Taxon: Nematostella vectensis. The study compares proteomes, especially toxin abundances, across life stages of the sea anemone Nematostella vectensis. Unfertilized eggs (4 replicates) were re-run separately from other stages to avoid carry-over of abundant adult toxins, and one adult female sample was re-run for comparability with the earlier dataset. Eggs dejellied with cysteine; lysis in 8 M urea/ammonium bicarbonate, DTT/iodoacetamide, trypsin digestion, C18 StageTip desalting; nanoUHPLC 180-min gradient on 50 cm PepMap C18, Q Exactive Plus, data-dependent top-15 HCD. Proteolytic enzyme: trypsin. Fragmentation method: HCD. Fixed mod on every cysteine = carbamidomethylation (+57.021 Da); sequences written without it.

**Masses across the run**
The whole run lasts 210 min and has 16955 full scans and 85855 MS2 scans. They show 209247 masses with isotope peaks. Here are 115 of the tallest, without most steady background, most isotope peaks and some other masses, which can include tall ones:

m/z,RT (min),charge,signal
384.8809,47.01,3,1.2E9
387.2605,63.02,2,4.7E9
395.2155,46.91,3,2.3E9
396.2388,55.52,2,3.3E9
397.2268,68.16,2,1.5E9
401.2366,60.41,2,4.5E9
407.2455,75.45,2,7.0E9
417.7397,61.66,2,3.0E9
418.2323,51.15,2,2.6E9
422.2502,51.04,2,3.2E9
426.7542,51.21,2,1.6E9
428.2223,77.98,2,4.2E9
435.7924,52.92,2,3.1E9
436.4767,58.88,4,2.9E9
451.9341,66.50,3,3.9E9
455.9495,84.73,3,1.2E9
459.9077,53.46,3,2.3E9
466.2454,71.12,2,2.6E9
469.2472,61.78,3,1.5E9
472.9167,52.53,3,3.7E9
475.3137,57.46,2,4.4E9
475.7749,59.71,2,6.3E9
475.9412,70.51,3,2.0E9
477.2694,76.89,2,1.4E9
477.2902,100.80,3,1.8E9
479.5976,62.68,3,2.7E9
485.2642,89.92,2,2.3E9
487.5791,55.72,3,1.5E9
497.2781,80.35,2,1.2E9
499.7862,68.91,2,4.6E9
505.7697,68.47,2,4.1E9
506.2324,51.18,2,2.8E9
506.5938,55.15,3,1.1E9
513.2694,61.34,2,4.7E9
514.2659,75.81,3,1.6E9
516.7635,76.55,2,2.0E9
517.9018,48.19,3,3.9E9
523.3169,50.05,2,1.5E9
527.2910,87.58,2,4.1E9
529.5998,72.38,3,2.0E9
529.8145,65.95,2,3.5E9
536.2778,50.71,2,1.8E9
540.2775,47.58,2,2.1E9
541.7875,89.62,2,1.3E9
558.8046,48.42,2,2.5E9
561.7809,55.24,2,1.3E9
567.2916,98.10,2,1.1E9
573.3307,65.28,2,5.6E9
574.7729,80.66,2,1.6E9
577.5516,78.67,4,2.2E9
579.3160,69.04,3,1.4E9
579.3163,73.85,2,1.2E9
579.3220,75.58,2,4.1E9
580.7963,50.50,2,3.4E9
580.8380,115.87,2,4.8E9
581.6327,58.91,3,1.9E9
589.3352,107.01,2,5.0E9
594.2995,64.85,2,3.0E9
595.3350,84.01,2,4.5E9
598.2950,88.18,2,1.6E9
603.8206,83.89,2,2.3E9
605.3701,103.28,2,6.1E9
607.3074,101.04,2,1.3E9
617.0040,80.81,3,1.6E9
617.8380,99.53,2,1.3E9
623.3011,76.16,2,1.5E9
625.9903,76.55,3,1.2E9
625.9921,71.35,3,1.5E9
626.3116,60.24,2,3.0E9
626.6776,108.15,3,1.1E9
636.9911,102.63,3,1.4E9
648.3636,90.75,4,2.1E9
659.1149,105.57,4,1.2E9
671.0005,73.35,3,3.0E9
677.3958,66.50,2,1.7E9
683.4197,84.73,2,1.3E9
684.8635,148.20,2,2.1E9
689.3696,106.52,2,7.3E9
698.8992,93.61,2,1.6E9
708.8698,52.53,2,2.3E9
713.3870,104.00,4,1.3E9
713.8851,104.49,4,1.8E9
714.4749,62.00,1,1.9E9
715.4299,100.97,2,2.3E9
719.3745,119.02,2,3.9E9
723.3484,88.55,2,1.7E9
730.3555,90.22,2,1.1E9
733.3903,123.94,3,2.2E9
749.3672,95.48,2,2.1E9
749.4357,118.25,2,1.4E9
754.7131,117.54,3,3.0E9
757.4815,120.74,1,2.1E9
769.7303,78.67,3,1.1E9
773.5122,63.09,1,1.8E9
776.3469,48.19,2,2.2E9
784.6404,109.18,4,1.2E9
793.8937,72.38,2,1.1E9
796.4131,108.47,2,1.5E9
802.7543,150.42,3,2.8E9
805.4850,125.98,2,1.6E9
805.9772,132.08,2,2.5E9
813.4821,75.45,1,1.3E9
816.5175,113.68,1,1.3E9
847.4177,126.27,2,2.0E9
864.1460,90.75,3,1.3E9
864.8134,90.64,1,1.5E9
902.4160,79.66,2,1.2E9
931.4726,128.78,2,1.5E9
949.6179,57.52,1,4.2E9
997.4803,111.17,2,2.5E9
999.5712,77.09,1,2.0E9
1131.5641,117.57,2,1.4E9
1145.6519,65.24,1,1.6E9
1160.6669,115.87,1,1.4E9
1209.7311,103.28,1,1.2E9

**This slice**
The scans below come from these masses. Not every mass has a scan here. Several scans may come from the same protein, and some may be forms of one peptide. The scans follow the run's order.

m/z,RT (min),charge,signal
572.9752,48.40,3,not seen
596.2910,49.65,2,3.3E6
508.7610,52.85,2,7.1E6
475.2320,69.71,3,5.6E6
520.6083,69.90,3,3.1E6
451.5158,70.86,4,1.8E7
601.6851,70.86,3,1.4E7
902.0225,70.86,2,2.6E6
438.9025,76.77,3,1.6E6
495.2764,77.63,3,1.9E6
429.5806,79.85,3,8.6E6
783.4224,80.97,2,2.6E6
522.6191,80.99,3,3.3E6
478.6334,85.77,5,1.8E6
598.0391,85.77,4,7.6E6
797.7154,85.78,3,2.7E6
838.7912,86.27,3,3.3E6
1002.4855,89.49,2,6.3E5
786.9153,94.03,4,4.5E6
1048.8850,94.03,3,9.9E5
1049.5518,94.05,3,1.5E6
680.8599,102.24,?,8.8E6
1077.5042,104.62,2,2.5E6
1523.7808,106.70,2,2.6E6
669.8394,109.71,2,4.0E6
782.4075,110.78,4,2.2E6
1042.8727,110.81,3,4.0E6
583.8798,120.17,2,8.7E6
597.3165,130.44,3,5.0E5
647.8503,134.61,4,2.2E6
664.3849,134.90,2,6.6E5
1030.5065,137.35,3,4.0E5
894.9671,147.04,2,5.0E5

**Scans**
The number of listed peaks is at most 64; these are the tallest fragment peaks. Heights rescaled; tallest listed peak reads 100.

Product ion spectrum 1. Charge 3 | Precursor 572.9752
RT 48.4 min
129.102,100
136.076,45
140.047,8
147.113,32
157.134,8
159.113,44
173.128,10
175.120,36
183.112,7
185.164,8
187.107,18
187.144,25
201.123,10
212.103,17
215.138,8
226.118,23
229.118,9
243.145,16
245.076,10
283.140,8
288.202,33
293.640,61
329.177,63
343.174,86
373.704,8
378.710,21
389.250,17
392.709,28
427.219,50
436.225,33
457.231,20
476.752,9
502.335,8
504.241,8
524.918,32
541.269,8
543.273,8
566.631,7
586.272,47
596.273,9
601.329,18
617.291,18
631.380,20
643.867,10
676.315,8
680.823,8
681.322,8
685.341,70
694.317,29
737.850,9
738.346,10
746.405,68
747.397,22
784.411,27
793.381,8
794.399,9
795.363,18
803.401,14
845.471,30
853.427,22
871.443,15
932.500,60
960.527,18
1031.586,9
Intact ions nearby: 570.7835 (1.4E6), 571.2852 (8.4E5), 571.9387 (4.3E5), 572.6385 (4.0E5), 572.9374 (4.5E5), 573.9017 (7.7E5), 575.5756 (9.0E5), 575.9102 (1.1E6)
Call: YRHEVVSVDEINKK with an M+1 precursor
Chance of being right: 0.99
Fragment matches:
* 129.102 = y1-H2O
* 136.076 = Y immonium
* 147.113 = y1
* 159.113 = internal-VS-CO
* 187.107 = internal-VS
* 229.118 = b3^2+
* 243.145 = internal-NK
* 245.076 = internal-DE
* 293.640 = b4^2+
* 343.174 = b5^2+
* 373.704 = y6^2+
* 389.250 = y3
* 392.709 = b6^2+
* 427.219 = b7-H2O^2+
* 436.225 = b7^2+
* 457.231 = b3
* 476.752 = b8-H2O^2+
* 502.335 = y4
* 543.273 = b9^2+
* 586.272 = b4
* 631.380 = y5
* 685.341 = b5
* 746.405 = y6
* 784.411 = b6
* 845.471 = y7
* 853.427 = b7-H2O
* 871.443 = b7
* 932.500 = y8

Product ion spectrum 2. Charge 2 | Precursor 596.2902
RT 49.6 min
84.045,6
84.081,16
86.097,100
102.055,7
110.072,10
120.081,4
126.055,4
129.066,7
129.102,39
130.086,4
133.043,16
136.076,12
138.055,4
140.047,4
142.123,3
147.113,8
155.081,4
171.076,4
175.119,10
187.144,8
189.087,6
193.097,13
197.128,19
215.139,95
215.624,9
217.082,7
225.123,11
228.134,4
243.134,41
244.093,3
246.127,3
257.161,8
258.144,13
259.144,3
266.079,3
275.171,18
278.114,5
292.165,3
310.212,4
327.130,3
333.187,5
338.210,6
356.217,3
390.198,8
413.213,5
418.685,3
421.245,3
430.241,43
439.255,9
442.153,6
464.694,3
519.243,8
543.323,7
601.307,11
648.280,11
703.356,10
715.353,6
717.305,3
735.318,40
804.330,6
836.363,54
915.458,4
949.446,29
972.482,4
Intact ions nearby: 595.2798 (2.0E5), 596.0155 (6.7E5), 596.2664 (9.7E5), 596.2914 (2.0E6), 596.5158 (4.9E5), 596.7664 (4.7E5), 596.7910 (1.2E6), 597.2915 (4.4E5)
Call: EIITSEEDQK
Chance of being right: 0.99
Fragment matches:
* 84.045 = E-H2O immonium
* 84.081 = K-NH3 immonium
* 86.097 = L/I immonium
* 102.055 = a1
* 129.102 = y1-H2O
* 130.086 = y1-NH3
* 147.113 = y1
* 171.076 = internal-TS-H2O
* 189.087 = internal-TS
* 215.139 = a2
* 217.082 = internal-SE
* 225.123 = b2-H2O
* 243.134 = b2
* 244.093 = internal-DQ
* 257.161 = y2-H2O
* 258.144 = y2-NH3
* 275.171 = y2
* 338.210 = b3-H2O
* 356.217 = b3
* 390.198 = y3
* 418.685 = y7^2+
* 439.255 = b4-H2O
* 519.243 = y4
* 648.280 = y5
* 717.305 = y6-H2O
* 735.318 = y6
* 836.363 = y7
* 949.446 = y8

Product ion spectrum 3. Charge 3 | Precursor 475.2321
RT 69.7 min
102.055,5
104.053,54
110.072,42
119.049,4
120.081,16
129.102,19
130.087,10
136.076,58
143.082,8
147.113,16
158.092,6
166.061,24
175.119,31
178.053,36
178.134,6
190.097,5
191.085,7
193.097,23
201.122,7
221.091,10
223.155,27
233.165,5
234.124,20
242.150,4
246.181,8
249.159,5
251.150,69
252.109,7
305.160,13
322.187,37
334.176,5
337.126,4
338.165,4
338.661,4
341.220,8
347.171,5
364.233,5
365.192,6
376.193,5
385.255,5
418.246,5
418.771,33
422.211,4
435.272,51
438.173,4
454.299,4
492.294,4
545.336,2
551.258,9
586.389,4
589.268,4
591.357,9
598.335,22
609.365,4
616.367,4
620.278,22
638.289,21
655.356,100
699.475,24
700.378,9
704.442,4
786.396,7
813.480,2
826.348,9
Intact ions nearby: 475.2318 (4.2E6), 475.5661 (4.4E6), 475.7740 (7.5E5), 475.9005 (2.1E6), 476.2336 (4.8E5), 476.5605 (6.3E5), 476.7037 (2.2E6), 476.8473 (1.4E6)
Call: IHNGESMGYLFR
Chance of being right: 0.99
Fragment matches:
* 102.055 = E immonium
* 104.053 = M immonium
* 110.072 = H immonium
* 120.081 = F immonium
* 136.076 = Y immonium
* 158.092 = y1-NH3
* 175.119 = y1
* 193.097 = internal-GY-CO
* 221.091 = internal-GY
* 223.155 = a2
* 251.150 = b2
* 252.109 = internal-HN
* 305.160 = y2-NH3
* 322.187 = y2
* 334.176 = internal-GYL
* 365.192 = b3
* 418.246 = y3-NH3
* 422.211 = b4
* 435.272 = y3
* 438.173 = internal-HNGE
* 551.258 = b5
* 598.335 = y4
* 620.278 = b6-H2O
* 638.289 = b6
* 655.356 = y5
* 786.396 = y6
* 826.348 = b8

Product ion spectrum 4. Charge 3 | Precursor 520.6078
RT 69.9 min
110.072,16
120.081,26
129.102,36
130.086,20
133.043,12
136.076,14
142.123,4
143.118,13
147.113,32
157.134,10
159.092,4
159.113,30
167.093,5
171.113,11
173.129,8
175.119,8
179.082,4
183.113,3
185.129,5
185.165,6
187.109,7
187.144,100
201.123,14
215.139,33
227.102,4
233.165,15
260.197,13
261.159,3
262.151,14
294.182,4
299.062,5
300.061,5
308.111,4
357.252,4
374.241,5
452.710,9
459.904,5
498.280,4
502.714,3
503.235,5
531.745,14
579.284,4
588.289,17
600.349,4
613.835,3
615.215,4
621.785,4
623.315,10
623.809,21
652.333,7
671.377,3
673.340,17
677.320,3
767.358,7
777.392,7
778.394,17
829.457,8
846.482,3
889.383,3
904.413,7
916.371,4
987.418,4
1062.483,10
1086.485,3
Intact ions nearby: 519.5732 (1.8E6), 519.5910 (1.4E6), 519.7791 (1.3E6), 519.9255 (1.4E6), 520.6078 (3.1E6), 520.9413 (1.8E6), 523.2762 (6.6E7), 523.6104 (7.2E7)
Call: TLVAIGTHDYDNIK
Chance of being right: 0.99
Fragment matches:
* 110.072 = H immonium
* 129.102 = y1-H2O
* 130.086 = y1-NH3
* 136.076 = Y immonium
* 143.118 = internal-VA-CO
* 147.113 = y1
* 157.134 = internal-AI-CO
* 171.113 = internal-VA
* 185.129 = internal-AI
* 187.144 = a2
* 215.139 = b2
* 260.197 = y2
* 374.241 = y3
* 452.710 = y7^2+
* 503.235 = y8^2+
* 531.745 = y9^2+
* 579.284 = y10-H2O^2+
* 588.289 = y10^2+
* 623.809 = y11^2+
* 652.333 = y5
* 673.340 = y12^2+
* 767.358 = y6
* 904.413 = y7
* 1062.483 = y9

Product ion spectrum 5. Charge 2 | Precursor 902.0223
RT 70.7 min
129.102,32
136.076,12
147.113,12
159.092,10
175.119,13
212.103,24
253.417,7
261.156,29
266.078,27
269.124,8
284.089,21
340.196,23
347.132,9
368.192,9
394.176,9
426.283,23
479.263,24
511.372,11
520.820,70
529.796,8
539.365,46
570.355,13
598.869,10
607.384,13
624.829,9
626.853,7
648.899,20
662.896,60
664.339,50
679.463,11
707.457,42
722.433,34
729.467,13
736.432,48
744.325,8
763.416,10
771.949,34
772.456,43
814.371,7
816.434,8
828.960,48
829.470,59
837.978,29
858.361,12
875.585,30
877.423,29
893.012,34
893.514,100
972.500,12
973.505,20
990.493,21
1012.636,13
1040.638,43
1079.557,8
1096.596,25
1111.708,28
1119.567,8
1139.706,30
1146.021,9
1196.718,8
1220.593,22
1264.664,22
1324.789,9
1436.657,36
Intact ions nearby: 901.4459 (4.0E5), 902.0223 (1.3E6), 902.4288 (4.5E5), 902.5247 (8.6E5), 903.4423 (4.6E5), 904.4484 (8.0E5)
Call: RLGVLPAPVHVGQFANK
Chance of being right: 0.99
Fragment matches:
* 129.102 = y1-H2O
* 147.113 = y1
* 261.156 = y2
* 426.283 = b4
* 479.263 = y4
* 511.372 = a5
* 520.820 = b10^2+
* 539.365 = b5
* 570.355 = b11^2+
* 598.869 = b12^2+
* 662.896 = b13^2+
* 664.339 = y6
* 679.463 = a7
* 707.457 = b7
* 736.432 = b14^2+
* 763.416 = y7
* 771.949 = b15^2+
* 772.456 = b15^2+ isotope
* 828.960 = b16^2+
* 893.012 = parent-H2O^2+
* 893.514 = parent-NH3^2+
* 1012.636 = a10
* 1040.638 = b10
* 1079.557 = y10-NH3
* 1096.596 = y10
* 1111.708 = a11
* 1139.706 = b11
* 1196.718 = b12
* 1264.664 = y12
* 1324.789 = b13

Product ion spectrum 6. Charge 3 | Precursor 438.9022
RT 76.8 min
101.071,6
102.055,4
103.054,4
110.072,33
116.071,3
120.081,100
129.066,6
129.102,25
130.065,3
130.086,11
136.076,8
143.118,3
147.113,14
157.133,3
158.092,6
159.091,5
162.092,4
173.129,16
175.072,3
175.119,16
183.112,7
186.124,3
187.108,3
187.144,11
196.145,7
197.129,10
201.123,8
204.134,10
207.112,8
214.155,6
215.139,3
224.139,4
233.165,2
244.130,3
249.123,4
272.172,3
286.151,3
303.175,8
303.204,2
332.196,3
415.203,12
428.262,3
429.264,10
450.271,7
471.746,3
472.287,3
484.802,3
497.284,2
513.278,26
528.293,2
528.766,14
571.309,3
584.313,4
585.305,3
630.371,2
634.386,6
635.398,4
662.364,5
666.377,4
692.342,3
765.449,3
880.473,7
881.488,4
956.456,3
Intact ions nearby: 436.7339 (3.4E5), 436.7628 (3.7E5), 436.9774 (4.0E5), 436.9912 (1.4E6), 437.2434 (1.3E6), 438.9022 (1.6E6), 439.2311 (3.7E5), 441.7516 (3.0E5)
Call: FSSIDVDKLYK
Chance of being right: 0.99
Fragment matches:
* 120.081 = F immonium
* 129.102 = y1-H2O
* 130.086 = y1-NH3
* 136.076 = Y immonium
* 147.113 = y1
* 207.112 = a2
* 497.284 = y8^2+
* 584.313 = y10^2+
* 666.377 = y5
* 765.449 = y6
* 880.473 = y7

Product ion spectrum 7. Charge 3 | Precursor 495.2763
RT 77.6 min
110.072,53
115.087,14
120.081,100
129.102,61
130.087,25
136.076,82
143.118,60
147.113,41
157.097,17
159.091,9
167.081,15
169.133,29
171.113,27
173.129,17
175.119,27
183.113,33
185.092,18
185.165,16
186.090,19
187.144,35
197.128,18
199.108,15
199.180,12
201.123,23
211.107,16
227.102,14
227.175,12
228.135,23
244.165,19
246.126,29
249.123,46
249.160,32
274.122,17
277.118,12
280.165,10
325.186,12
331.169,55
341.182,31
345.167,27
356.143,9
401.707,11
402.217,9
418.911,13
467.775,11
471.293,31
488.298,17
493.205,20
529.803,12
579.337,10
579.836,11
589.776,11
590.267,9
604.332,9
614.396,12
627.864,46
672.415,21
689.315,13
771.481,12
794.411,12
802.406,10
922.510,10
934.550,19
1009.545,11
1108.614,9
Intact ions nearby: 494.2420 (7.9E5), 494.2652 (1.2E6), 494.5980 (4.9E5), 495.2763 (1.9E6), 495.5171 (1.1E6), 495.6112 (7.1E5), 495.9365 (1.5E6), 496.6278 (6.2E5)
Call: YLVVNFVSSQLSK
Chance of being right: 0.70
Runners-up: GQEKKQVTNGVAPK [0.05]
Different peptides fit this precursor.
Fragment matches, assuming the first:
* 120.081 = F immonium
* 129.102 = y1-H2O
* 130.087 = y1-NH3
* 136.076 = Y immonium
* 147.113 = y1
* 249.160 = a2
* 325.186 = y6^2+
* 604.332 = y11^2+
* 922.510 = b8
* 1009.545 = b9
* 1108.614 = y10

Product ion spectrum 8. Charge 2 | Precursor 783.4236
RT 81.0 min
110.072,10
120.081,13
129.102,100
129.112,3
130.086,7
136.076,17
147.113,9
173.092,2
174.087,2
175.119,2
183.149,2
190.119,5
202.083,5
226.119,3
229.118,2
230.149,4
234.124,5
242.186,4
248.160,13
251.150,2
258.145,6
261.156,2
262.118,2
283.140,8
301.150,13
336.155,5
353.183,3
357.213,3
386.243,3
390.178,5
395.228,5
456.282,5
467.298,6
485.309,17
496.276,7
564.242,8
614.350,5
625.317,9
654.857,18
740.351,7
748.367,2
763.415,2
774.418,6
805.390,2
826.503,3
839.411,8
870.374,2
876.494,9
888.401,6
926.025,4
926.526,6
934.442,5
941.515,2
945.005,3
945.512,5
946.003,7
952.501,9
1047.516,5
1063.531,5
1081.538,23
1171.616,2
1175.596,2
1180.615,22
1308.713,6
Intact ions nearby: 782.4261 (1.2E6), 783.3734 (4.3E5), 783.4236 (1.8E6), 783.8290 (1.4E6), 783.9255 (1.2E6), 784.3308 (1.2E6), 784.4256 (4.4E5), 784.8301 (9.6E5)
Call: SGIKVELVDETFTK
Chance of being right: 0.99
Fragment matches:
* 120.081 = F immonium
* 129.102 = y1-H2O
* 130.086 = y1-NH3
* 147.113 = y1
* 229.118 = internal-VE
* 230.149 = a3
* 242.186 = internal-IK
* 248.160 = y2
* 258.145 = b3
* 357.213 = internal-KVE
* 386.243 = b4
* 395.228 = y3
* 467.298 = b5-H2O
* 485.309 = b5
* 496.276 = y4
* 614.350 = b6
* 625.317 = y5
* 654.857 = y11^2+
* 740.351 = y6
* 774.418 = parent-H2O^2+
* 826.503 = b8
* 839.411 = y7
* 952.501 = y8
* 1063.531 = y9-H2O
* 1081.538 = y9
* 1171.616 = b11
* 1180.615 = y10
* 1308.713 = y11

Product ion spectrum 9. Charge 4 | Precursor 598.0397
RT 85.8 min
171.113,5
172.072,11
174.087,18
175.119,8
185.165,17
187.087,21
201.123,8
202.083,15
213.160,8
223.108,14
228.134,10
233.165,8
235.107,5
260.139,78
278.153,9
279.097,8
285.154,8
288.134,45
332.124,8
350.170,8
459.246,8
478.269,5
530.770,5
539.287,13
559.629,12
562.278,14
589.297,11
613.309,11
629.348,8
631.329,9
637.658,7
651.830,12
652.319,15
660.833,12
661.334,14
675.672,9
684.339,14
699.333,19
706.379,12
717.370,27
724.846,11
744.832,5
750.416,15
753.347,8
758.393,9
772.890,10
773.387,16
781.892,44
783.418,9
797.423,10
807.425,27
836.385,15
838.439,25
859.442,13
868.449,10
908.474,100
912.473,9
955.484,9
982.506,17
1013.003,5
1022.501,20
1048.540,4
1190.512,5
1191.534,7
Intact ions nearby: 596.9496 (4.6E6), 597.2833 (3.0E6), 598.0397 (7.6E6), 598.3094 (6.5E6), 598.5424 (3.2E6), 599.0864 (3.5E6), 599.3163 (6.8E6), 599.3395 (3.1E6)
Call: NSYDSFIELQDKLHHNLCR
Chance of being right: 0.99
Fragment matches:
* 174.087 = a2
* 175.119 = y1
* 202.083 = b2
* 350.170 = y5^2+
* 530.770 = y8-NH3^2+
* 539.287 = y8^2+
* 562.278 = y4
* 651.830 = y10-H2O^2+
* 652.319 = y10-NH3^2+
* 660.833 = y10^2+
* 661.334 = y10^2+ isotope
* 675.672 = y16^3+
* 699.333 = y5
* 717.370 = y11^2+
* 772.890 = y12-H2O^2+
* 773.387 = y12-NH3^2+
* 781.892 = y12^2+
* 836.385 = y6
* 838.439 = y13^2+
* 955.484 = y15^2+
* 1013.003 = y16^2+
Likely also present: IGGVQDTVYTEGLHFR (3+, m/z 597.97): b2 171.113, b3 228.134, y3 459.246, y5 629.348, y6 758.393, y7 859.442, y8 1022.501

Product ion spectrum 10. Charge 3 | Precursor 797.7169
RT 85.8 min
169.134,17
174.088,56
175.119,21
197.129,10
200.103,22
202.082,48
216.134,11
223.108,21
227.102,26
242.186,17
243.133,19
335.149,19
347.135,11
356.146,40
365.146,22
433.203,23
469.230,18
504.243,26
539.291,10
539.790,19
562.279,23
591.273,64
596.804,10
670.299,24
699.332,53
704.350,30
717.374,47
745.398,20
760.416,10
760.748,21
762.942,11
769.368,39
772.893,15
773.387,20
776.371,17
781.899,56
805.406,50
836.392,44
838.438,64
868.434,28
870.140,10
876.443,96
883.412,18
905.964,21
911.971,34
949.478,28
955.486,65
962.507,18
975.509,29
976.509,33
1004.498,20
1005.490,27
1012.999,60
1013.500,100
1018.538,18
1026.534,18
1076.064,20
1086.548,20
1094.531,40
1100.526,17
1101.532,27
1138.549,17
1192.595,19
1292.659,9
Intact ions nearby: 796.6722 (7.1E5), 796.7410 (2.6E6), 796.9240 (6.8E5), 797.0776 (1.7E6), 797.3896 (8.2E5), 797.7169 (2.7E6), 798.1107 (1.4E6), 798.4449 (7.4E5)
Call: NSYDSFIELQDKLHHNLCR with an M+2 precursor
Chance of being right: 0.99
Fragment matches:
* 174.088 = a2
* 175.119 = y1
* 202.082 = b2
* 242.186 = internal-KL
* 243.133 = internal-IE
* 335.149 = y2
* 347.135 = b3-H2O
* 365.146 = b3
* 539.291 = y8^2+
* 539.790 = y8^2+ isotope
* 562.279 = y4
* 596.804 = y9^2+
* 699.332 = y5
* 717.374 = y11^2+
* 772.893 = y12-H2O^2+
* 773.387 = y12-NH3^2+
* 781.899 = y12^2+
* 836.392 = y6
* 838.438 = y13^2+
* 911.971 = y14^2+
* 949.478 = y7
* 955.486 = y15^2+
* 1012.999 = y16^2+
* 1013.500 = y16^2+ isotope
* 1094.531 = y17^2+
* 1192.595 = y9

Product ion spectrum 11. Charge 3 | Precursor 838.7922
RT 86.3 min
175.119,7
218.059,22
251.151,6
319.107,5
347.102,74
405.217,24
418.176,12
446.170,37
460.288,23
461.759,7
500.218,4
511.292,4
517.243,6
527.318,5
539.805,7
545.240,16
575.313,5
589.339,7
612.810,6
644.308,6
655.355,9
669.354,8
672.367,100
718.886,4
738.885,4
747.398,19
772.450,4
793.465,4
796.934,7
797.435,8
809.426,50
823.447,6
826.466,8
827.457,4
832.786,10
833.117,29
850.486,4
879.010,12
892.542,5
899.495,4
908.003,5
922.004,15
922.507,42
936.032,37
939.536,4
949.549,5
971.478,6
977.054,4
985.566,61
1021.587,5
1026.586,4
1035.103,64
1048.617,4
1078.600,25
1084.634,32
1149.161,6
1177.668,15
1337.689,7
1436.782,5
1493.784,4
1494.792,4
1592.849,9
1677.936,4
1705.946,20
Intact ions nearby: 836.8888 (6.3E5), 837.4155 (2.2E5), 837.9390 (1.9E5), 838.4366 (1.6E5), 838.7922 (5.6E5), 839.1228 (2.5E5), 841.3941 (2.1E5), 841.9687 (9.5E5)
Call: CGEVVVNGRPVGIVGVLHPDVVSR
Chance of being right: 0.99
Fragment matches:
* 175.119 = y1
* 218.059 = b2
* 251.151 = internal-LH
* 319.107 = a3
* 347.102 = b3
* 405.217 = y7^2+
* 418.176 = a4
* 446.170 = b4
* 460.288 = y4
* 461.759 = y8^2+
* 511.292 = y9^2+
* 517.243 = a5
* 539.805 = y10^2+
* 545.240 = b5
* 575.313 = y5
* 589.339 = y11^2+
* 612.810 = b12^2+
* 644.308 = b6
* 669.354 = b13^2+
* 672.367 = y6
* 718.886 = b14^2+
* 738.885 = b15-NH3^2+
* 747.398 = b15^2+
* 772.450 = y15^2+
* 796.934 = b16^2+
* 797.435 = b16^2+ isotope
* 809.426 = y7
* 832.786 = parent-H2O^3+
* 833.117 = parent-NH3^3+
* 879.010 = y17^2+
* 922.004 = b18^2+
* 922.507 = y8
* 936.032 = y18^2+
* 971.478 = b9
* 977.054 = y19-NH3^2+
* 985.566 = y19^2+
* 1021.587 = y9
* 1026.586 = y20-NH3^2+
* 1035.103 = y20^2+
* 1078.600 = y10
* 1084.634 = y21^2+
* 1149.161 = y22^2+
* 1177.668 = y11
* 1337.689 = b13
* 1436.782 = b14
* 1493.784 = b15
* 1494.792 = b15 isotope
* 1592.849 = b16
* 1677.936 = a17
* 1705.946 = b17

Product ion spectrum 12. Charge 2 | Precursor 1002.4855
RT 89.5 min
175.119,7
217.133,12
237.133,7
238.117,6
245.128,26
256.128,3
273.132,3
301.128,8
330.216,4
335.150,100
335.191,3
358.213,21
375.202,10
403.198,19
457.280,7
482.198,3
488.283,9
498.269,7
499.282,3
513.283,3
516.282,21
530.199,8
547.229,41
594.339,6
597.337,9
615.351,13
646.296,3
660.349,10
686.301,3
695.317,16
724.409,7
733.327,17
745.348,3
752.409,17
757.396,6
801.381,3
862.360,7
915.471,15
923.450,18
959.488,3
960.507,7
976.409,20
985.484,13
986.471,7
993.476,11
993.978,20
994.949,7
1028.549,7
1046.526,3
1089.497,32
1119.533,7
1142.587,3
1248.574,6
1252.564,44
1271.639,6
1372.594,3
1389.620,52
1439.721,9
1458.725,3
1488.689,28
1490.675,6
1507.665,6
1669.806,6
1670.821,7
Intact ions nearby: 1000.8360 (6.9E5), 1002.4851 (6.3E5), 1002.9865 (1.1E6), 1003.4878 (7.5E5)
Call: ASPFIVHYINESVPDCR
Chance of being right: 0.99
Fragment matches:
* 175.119 = y1
* 217.133 = internal-PF-CO
* 237.133 = internal-VH
* 238.117 = b3-H2O
* 245.128 = internal-PF
* 256.128 = b3
* 273.132 = internal-HY-CO
* 301.128 = internal-HY
* 335.150 = y2
* 358.213 = internal-PFI
* 375.202 = a4
* 403.198 = b4
* 457.280 = internal-PFIV
* 488.283 = a5
* 498.269 = b5-H2O
* 513.283 = internal-IVHY
* 516.282 = b5
* 530.199 = y4-NH3
* 547.229 = y4
* 594.339 = internal-PFIVH
* 597.337 = b6-H2O
* 615.351 = b6
* 646.296 = y5
* 686.301 = y11-H2O^2+
* 695.317 = y11^2+
* 724.409 = a7
* 733.327 = y6
* 752.409 = b7
* 801.381 = y13^2+
* 862.360 = y7
* 915.471 = b8
* 923.450 = y15^2+
* 976.409 = y8
* 993.476 = parent-H2O^2+
* 993.978 = parent-NH3^2+
* 1028.549 = b9
* 1089.497 = y9
* 1142.587 = b10
* 1252.564 = y10
* 1271.639 = b11
* 1372.594 = y11-NH3
* 1389.620 = y11
* 1439.721 = b13-H2O
* 1488.689 = y12
* 1669.806 = b15
* 1670.821 = b15 isotope

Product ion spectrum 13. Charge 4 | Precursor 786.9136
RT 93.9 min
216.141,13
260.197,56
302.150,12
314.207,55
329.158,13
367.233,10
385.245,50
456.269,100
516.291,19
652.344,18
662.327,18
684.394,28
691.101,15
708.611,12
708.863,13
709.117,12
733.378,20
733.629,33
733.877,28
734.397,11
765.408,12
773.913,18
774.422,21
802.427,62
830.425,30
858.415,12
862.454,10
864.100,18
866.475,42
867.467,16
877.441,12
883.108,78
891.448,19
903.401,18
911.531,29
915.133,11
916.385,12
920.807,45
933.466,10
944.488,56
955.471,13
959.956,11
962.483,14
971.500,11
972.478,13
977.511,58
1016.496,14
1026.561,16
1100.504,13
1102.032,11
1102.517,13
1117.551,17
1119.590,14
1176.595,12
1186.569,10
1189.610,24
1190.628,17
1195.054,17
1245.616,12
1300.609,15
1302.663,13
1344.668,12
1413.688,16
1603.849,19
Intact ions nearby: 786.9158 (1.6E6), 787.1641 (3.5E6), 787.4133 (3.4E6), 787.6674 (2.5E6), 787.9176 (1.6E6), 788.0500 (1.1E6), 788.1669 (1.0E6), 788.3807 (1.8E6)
Call: TLVAIGTHDYDNIKGPFLYDARPPTEIK
Chance of being right: 0.99
Fragment matches:
* 260.197 = y2
* 302.150 = internal-GPF
* 314.207 = b3
* 367.233 = b4-H2O
* 385.245 = b4
* 456.269 = y8^2+
* 684.394 = y6
* 708.611 = y25^4+
* 708.863 = y25^4+ isotope
* 709.117 = y25^4+ 2nd isotope
* 733.378 = y26^4+
* 733.629 = y26^4+ isotope
* 733.877 = y26^4+ 2nd isotope
* 765.408 = y13-NH3^2+
* 773.913 = y13^2+
* 802.427 = y14^2+
* 830.425 = y21^3+
* 864.100 = y22^3+
* 866.475 = y15^2+
* 883.108 = y23^3+
* 911.531 = y8
* 920.807 = y24^3+
* 944.488 = y25^3+
* 962.483 = b26^3+
* 977.511 = y26^3+
* 1026.561 = y9
* 1117.551 = b20^2+
* 1176.595 = y20^2+
* 1186.569 = b11
* 1189.610 = y10
* 1300.609 = b12
* 1413.688 = b13
* 1603.849 = y14

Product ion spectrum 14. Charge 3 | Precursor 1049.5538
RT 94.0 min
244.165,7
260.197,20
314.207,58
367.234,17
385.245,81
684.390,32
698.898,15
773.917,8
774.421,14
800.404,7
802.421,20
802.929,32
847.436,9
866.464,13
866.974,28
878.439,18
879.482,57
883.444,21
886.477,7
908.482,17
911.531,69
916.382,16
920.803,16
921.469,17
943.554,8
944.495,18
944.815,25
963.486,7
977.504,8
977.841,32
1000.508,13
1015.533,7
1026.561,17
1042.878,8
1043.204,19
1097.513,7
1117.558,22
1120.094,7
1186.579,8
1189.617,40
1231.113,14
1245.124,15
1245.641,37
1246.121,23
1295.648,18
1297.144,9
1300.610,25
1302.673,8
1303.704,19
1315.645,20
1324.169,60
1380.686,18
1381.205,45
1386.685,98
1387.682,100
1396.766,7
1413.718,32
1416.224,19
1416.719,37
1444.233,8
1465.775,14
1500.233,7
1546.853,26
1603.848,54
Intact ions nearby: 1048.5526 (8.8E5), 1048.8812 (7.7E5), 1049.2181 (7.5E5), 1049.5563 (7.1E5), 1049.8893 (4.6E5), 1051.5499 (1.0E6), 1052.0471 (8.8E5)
Call: TLVAIGTHDYDNIKGPFLYDARPPTEIK with an M+2 precursor
Chance of being right: 0.99
Fragment matches:
* 260.197 = y2
* 314.207 = b3
* 367.234 = b4-H2O
* 385.245 = b4
* 684.390 = y6
* 773.917 = y13^2+
* 774.421 = y13^2+ isotope
* 802.421 = y14^2+
* 802.929 = y14^2+ isotope
* 866.464 = y15^2+
* 908.482 = b9
* 911.531 = y8
* 977.504 = y26^3+
* 977.841 = y26^3+ isotope
* 1026.561 = y9
* 1042.878 = parent-H2O^3+
* 1043.204 = parent-NH3^3+
* 1117.558 = b20^2+
* 1186.579 = b11
* 1189.617 = y10
* 1231.113 = b22^2+
* 1245.124 = y21^2+
* 1295.648 = y22^2+
* 1300.610 = b12
* 1315.645 = y23-NH3^2+
* 1324.169 = y23^2+
* 1380.686 = y24^2+
* 1413.718 = b13
* 1416.224 = y25^2+
* 1416.719 = y25^2+ isotope
* 1465.775 = y26^2+
* 1546.853 = y13
* 1603.848 = y14

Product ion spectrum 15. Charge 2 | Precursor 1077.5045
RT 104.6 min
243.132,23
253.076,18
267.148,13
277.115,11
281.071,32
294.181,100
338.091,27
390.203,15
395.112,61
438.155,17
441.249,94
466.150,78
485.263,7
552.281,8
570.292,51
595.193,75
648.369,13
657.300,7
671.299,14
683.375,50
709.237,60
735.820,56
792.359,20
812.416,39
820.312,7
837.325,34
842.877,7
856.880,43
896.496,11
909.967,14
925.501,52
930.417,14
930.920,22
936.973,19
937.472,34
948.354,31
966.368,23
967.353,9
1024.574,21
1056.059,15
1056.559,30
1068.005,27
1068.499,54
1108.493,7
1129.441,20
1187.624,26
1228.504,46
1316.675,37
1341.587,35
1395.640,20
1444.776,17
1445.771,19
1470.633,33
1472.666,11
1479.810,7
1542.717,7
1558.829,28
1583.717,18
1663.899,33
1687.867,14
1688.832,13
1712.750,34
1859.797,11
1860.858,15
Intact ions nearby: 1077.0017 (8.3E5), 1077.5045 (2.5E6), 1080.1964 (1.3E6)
Call: AQNPEAFSSITEQMMQNAR with an M+1 precursor
Chance of being right: 0.50
Fragment matches:
* 1068.005 = parent-H2O^2+
* 1068.499 = parent-NH3^2+
* 1108.493 = y9
* 1395.640 = y12
* 1542.717 = y13

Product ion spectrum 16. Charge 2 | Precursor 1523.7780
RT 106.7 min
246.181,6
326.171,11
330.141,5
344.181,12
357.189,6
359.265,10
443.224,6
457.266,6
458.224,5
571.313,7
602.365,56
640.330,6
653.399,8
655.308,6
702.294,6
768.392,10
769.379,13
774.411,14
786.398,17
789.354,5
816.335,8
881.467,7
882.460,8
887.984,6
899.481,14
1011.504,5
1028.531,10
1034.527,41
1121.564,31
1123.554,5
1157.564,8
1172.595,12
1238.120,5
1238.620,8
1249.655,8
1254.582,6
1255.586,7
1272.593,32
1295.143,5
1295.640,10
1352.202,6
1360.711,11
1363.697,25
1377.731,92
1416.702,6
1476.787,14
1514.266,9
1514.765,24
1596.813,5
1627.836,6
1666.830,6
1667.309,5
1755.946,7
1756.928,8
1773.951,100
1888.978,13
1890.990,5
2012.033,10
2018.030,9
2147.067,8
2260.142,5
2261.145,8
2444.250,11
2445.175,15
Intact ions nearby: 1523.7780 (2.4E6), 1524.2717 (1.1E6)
Call: ITEINSQLEEDPSLINKSPYGDGWIVK with an M+1 precursor
Chance of being right: 0.99
Fragment matches:
* 246.181 = y2
* 326.171 = b3-H2O
* 330.141 = internal-NSQ
* 344.181 = b3
* 357.189 = internal-GWI
* 359.265 = y3
* 443.224 = internal-INSQ
* 457.266 = b4
* 458.224 = internal-TEIN
* 571.313 = b5
* 602.365 = y5
* 640.330 = b6-H2O
* 653.399 = internal-PSLINK
* 768.392 = b7-H2O
* 769.379 = b7-NH3
* 774.411 = y7
* 786.398 = b7
* 881.467 = b8-H2O
* 882.460 = b8-NH3
* 899.481 = b8
* 1011.504 = b9-NH3
* 1028.531 = b9
* 1034.527 = y9
* 1121.564 = y10
* 1157.564 = b10
* 1238.120 = y22^2+
* 1238.620 = y22^2+ isotope
* 1249.655 = y11
* 1254.582 = b11-H2O
* 1255.586 = b11-H2O isotope
* 1272.593 = b11
* 1295.143 = y23^2+
* 1295.640 = y23^2+ isotope
* 1363.697 = y12
* 1476.787 = y13
* 1514.266 = parent-H2O^2+
* 1514.765 = parent-NH3^2+
* 1755.946 = y16-H2O
* 1756.928 = y16-NH3
* 1773.951 = y16
* 1888.978 = y17
* 2012.033 = b18
* 2018.030 = y18
* 2147.067 = y19
* 2260.142 = y20
* 2261.145 = y20 isotope

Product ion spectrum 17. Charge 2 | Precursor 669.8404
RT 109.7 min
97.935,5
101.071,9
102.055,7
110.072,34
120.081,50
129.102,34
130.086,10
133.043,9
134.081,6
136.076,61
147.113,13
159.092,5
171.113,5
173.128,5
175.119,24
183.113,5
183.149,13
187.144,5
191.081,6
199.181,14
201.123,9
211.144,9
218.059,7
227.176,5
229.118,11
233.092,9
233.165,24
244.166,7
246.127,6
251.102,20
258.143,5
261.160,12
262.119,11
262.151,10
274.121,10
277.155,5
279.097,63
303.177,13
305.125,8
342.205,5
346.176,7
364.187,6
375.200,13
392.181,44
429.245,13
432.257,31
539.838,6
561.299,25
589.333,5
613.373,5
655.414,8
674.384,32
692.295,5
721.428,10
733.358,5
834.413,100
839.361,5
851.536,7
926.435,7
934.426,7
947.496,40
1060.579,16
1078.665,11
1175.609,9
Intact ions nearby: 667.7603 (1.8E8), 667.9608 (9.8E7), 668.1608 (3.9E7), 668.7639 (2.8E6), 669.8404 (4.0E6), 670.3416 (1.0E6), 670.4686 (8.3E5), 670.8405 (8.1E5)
Call: YDLLCLEGLSR
Chance of being right: 0.99
Fragment matches:
* 102.055 = E immonium
* 133.043 = C(cam) immonium
* 136.076 = Y immonium
* 171.113 = internal-GL
* 173.128 = internal-LS-CO
* 175.119 = y1
* 183.113 = internal-LS-H2O
* 199.181 = internal-LL-CO
* 201.123 = internal-LS
* 227.176 = internal-LL
* 229.118 = internal-DL
* 246.127 = internal-LC-CO
* 251.102 = a2
* 258.143 = internal-GLS
* 262.151 = y2
* 274.121 = internal-LC
* 279.097 = b2
* 364.187 = a3
* 392.181 = b3
* 432.257 = y4
* 561.299 = y5
* 674.384 = y6
* 834.413 = y7
* 947.496 = y8
* 1060.579 = y9
* 1175.609 = y10

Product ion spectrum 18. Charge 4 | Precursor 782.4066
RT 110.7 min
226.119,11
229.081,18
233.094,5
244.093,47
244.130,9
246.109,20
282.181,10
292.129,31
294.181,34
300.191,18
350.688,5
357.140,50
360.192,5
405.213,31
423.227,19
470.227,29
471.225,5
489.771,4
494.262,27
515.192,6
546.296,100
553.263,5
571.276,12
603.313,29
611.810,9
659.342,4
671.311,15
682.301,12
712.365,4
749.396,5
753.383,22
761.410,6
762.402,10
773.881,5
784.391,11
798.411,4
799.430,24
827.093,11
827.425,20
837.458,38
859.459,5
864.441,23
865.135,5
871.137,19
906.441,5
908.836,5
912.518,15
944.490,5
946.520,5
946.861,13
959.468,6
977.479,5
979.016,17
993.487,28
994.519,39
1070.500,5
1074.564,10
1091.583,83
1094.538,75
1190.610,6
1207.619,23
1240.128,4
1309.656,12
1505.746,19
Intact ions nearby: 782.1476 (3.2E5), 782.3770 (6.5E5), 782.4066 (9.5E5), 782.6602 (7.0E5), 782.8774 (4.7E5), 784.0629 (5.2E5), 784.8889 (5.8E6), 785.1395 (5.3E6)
Call: DKPVYPVIYDSNNVVLSMPPIINGEHSK with an M+1 precursor
Chance of being right: 0.95
Fragment matches:
* 226.119 = b2-H2O
* 244.130 = b2
* 282.181 = internal-VLS-H2O
* 300.191 = internal-VLS
* 350.688 = b6^2+
* 360.192 = internal-PVY
* 423.227 = b4-NH3
* 546.296 = y10^2+
* 603.313 = b5
* 611.810 = y11^2+
* 671.311 = y6
* 761.410 = y14^2+
* 784.391 = y7
* 799.430 = b7
* 859.459 = y16-NH3^2+
* 912.518 = b8
* 994.519 = y9
* 1074.564 = y10-NH3
* 1091.583 = y10
* 1190.610 = b10
* 1309.656 = y12
* 1505.746 = b13

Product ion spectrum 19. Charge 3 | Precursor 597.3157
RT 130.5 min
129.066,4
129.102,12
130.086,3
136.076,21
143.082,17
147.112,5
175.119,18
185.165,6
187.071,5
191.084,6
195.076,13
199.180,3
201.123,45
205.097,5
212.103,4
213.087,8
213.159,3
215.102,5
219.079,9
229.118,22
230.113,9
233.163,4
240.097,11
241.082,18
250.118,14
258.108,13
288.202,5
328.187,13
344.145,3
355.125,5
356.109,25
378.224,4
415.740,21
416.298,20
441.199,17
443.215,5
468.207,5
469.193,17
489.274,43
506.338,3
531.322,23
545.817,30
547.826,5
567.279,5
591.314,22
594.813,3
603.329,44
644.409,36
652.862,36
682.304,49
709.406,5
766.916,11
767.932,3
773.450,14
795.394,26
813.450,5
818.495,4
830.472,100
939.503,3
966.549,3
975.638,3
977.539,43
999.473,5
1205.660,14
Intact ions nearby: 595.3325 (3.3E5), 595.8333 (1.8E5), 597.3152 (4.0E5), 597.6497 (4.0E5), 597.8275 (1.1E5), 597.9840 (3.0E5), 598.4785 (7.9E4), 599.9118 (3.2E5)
Call: QEDLVDLFGELDKIR
Chance of being right: 0.99
Fragment matches:
* 175.119 = y1
* 185.165 = internal-LV-CO
* 187.071 = internal-GE
* 201.123 = internal-DL-CO
* 205.097 = internal-FG
* 213.159 = internal-LV
* 215.102 = internal-VD
* 229.118 = internal-DL
* 230.113 = a2
* 240.097 = b2-H2O
* 241.082 = b2-NH3
* 258.108 = b2
* 288.202 = y2
* 328.187 = internal-DLV
* 355.125 = b3-H2O
* 356.109 = b3-NH3
* 378.224 = y6-H2O^2+
* 415.740 = y7^2+
* 416.298 = y3
* 443.215 = internal-DLVD
* 468.207 = b4-H2O
* 469.193 = b4-NH3
* 489.274 = y8^2+
* 531.322 = y4
* 545.817 = y9^2+
* 567.279 = b5-H2O
* 591.314 = parent-H2O^3+
* 594.813 = y10-NH3^2+
* 603.329 = y10^2+
* 644.409 = y5
* 652.862 = y11^2+
* 682.304 = b6-H2O
* 709.406 = y12^2+
* 766.916 = y13^2+
* 773.450 = y6
* 795.394 = b7-H2O
* 813.450 = y7-NH3
* 830.472 = y7
* 977.539 = y8
* 999.473 = b9-H2O
* 1205.660 = y10

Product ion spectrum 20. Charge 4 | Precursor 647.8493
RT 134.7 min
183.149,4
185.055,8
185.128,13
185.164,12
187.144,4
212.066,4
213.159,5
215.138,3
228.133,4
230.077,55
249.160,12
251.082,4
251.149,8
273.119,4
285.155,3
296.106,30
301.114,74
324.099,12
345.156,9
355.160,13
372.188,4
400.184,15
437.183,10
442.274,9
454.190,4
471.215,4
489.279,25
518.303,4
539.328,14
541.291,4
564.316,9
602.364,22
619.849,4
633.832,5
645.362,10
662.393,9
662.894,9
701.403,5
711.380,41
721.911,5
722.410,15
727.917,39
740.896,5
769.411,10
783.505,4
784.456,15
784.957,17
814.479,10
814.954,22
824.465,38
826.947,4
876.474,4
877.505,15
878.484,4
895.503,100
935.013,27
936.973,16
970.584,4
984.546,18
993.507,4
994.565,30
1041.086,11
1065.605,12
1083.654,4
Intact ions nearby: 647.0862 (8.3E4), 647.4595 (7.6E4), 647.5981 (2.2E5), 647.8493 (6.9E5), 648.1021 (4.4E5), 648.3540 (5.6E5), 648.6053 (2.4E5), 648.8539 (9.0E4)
Call: AICYIVDWLMIRPTLFQHLAK
Chance of being right: 0.90
Fragment matches:
* 185.128 = b2
* 345.156 = b3
* 662.393 = y11^2+
* 662.894 = y11^2+ isotope
* 727.917 = y12^2+
* 784.456 = y13^2+
* 784.957 = y13^2+ isotope
* 877.505 = y14^2+
* 935.013 = y15^2+
* 984.546 = y16^2+
* 1041.086 = y17^2+

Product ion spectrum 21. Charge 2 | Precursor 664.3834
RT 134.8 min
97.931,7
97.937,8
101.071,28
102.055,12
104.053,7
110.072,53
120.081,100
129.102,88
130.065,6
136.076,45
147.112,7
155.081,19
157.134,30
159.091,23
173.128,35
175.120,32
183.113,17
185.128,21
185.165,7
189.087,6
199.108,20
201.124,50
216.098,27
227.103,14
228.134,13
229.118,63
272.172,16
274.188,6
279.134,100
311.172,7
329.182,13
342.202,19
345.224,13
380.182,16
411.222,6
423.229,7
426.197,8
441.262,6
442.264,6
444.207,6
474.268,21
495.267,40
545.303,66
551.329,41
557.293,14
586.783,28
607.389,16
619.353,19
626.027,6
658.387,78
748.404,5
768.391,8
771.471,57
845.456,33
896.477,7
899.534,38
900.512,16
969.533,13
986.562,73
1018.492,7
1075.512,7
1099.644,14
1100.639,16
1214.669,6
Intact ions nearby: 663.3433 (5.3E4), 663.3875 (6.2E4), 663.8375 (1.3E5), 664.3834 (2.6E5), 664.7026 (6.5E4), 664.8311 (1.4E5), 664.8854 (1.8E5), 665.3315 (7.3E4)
Call: IDISQLLAEAVR
Chance of being right: 0.99
Fragment matches:
* 101.071 = Q immonium
* 102.055 = E immonium
* 175.120 = y1
* 201.124 = a2
* 229.118 = b2
* 274.188 = y2
* 311.172 = internal-ISQ-H2O
* 329.182 = internal-ISQ
* 342.202 = b3
* 345.224 = y3
* 411.222 = b4-H2O
* 441.262 = y8-H2O^2+
* 442.264 = internal-ISQL
* 444.207 = internal-DISQ
* 474.268 = y4
* 545.303 = y5
* 557.293 = b5
* 658.387 = y6
* 771.471 = y7
* 899.534 = y8
* 969.533 = y9-NH3
* 986.562 = y9
* 1099.644 = y10
* 1100.639 = y10 isotope
* 1214.669 = y11

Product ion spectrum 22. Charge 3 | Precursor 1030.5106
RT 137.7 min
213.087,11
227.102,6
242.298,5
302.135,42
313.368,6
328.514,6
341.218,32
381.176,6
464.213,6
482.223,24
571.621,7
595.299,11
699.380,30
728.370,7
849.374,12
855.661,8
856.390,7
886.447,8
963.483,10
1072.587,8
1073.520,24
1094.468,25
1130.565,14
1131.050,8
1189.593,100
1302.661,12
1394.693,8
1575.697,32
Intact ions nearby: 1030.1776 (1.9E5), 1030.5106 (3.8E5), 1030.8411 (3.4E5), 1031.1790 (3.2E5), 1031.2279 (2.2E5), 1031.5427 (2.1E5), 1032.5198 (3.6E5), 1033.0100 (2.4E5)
Call: GPPETPFEGGTYNLDIVIPETYPFNPPK
Chance of being right: 0.90
Fragment matches:
* 227.102 = internal-PE
* 341.218 = y3
* 381.176 = b4
* 464.213 = b5-H2O
* 482.223 = b5
* 595.299 = y10^2+
* 699.380 = y6
* 963.483 = y8
* 1189.593 = y10
* 1302.661 = y11
* 1575.697 = b15

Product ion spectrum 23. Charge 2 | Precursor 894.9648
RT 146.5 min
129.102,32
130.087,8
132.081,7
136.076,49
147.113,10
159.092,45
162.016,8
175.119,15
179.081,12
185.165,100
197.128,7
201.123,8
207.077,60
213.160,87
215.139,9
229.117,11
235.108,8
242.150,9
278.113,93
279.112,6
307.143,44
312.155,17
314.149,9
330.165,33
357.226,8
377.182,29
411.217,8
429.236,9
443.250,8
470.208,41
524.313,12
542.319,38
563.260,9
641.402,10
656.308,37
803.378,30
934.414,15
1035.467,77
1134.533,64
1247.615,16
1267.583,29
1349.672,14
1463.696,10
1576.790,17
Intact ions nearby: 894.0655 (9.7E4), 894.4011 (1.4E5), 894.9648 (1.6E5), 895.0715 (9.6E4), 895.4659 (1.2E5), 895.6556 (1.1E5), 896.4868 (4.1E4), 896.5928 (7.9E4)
Call: IVLDTLVTMFSVYCK
Chance of being right: 0.99
Fragment matches:
* 129.102 = y1-H2O
* 130.087 = y1-NH3
* 136.076 = Y immonium
* 147.113 = y1
* 185.165 = a2
* 197.128 = internal-TL-H2O
* 201.123 = internal-VT
* 213.160 = b2
* 215.139 = internal-TL
* 229.117 = internal-LD
* 235.108 = internal-FS
* 307.143 = y2
* 312.155 = internal-LDT-H2O
* 330.165 = internal-LDT
* 429.236 = internal-VLDT
* 443.250 = internal-LDTL
* 470.208 = y3
* 524.313 = b5-H2O
* 542.319 = b5
* 656.308 = y5
* 803.378 = y6
* 934.414 = y7
* 1035.467 = y8
* 1134.533 = y9
* 1247.615 = y10
* 1463.696 = y12
* 1576.790 = y13

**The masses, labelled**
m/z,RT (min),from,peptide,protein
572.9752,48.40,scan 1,YRHEVVSVDEINKK with an M+1 precursor,Phenylalanine--tRNA ligase beta subunit (A7SEN4)
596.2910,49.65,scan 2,EIITSEEDQK,E2 ubiquitin-conjugating enzyme (A7S9Q6)
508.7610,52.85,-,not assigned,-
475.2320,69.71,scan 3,IHNGESMGYLFR,ribose-phosphate diphosphokinase (A7RKP7)
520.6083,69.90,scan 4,TLVAIGTHDYDNIK,Phenylalanine--tRNA ligase beta subunit (A7SEN4)
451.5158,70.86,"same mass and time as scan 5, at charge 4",RLGVLPAPVHVGQFANK,ribose-phosphate diphosphokinase (A7RKP7)
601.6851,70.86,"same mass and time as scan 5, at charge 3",RLGVLPAPVHVGQFANK,ribose-phosphate diphosphokinase (A7RKP7)
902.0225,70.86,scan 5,RLGVLPAPVHVGQFANK,ribose-phosphate diphosphokinase (A7RKP7)
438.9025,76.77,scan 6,FSSIDVDKLYK,GRAM domain-containing protein (A7SJE4)
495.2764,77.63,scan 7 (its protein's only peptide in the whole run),YLVVNFVSSQLSK (uncertain),"Potassium channel domain-containing protein (A7SCL6), if the peptide is right (rests on one peptide)"
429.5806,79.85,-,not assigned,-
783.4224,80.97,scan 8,SGIKVELVDETFTK,E2 ubiquitin-conjugating enzyme (A7S9Q6)
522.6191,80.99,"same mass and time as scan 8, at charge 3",SGIKVELVDETFTK,E2 ubiquitin-conjugating enzyme (A7S9Q6)
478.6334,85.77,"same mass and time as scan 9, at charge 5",NSYDSFIELQDKLHHNLCR,Phenylalanine--tRNA ligase beta subunit (A7SEN4)
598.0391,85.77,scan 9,NSYDSFIELQDKLHHNLCR,Phenylalanine--tRNA ligase beta subunit (A7SEN4)
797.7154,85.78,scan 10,NSYDSFIELQDKLHHNLCR with an M+2 precursor,Phenylalanine--tRNA ligase beta subunit (A7SEN4)
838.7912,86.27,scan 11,CGEVVVNGRPVGIVGVLHPDVVSR,Phenylalanine--tRNA ligase beta subunit (A7SEN4)
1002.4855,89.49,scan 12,ASPFIVHYINESVPDCR,ribose-phosphate diphosphokinase (A7RKP7)
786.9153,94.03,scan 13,TLVAIGTHDYDNIKGPFLYDARPPTEIK,Phenylalanine--tRNA ligase beta subunit (A7SEN4)
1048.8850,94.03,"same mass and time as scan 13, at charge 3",TLVAIGTHDYDNIKGPFLYDARPPTEIK,Phenylalanine--tRNA ligase beta subunit (A7SEN4)
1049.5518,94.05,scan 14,TLVAIGTHDYDNIKGPFLYDARPPTEIK with an M+2 precursor,Phenylalanine--tRNA ligase beta subunit (A7SEN4)
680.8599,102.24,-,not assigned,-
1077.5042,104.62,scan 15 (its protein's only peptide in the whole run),AQNPEAFSSITEQMMQNAR with an M+1 precursor (uncertain),"Polyamine-modulated factor 1 (A7RSE0), if the peptide is right (rests on one peptide)"
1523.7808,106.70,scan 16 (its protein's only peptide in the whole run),ITEINSQLEEDPSLINKSPYGDGWIVK with an M+1 precursor,Glycine cleavage system H protein (A7RHF2) (rests on one peptide)
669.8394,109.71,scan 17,YDLLCLEGLSR,Phenylalanine--tRNA ligase beta subunit (A7SEN4)
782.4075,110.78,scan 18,DKPVYPVIYDSNNVVLSMPPIINGEHSK with an M+1 precursor,Phenylalanine--tRNA ligase beta subunit (A7SEN4)
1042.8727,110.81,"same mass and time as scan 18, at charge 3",DKPVYPVIYDSNNVVLSMPPIINGEHSK with an M+1 precursor,Phenylalanine--tRNA ligase beta subunit (A7SEN4)
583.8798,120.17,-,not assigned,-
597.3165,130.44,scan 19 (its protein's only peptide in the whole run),QEDLVDLFGELDKIR,Polyamine-modulated factor 1 (A7RSE0) (rests on one peptide)
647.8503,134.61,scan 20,AICYIVDWLMIRPTLFQHLAK,GP-PDE domain-containing protein (A7T109)
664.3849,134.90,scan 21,IDISQLLAEAVR,ribose-phosphate diphosphokinase (A7RKP7)
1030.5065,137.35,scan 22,GPPETPFEGGTYNLDIVIPETYPFNPPK,E2 ubiquitin-conjugating enzyme (A7S9Q6)
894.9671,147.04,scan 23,IVLDTLVTMFSVYCK,Phenylalanine--tRNA ligase beta subunit (A7SEN4)

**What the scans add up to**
- Scans 1, 4, 9, 10, 11, 13, 14, 17, 18 and 23: 8 peptides of Phenylalanine--tRNA ligase beta subunit (NEMVEDRAFT_v1g188942, A7SEN4). These scans cover residues 65-75, 127-145, 148-175, 209-236, 258-272, 297-310 and 546-569 of its 587 residues.
- Scans 2, 8 and 22: 3 peptides of E2 ubiquitin-conjugating enzyme (NEMVEDRAFT_v1g235155, A7S9Q6). These scans cover residues 15-38 and 45-72 of its 201 residues.
- Scans 3, 5, 12 and 21: 4 peptides of ribose-phosphate diphosphokinase (NEMVEDRAFT_v1g238966, A7RKP7). These scans cover residues 28-44, 155-171, 335-346 and 348-359 of its 365 residues.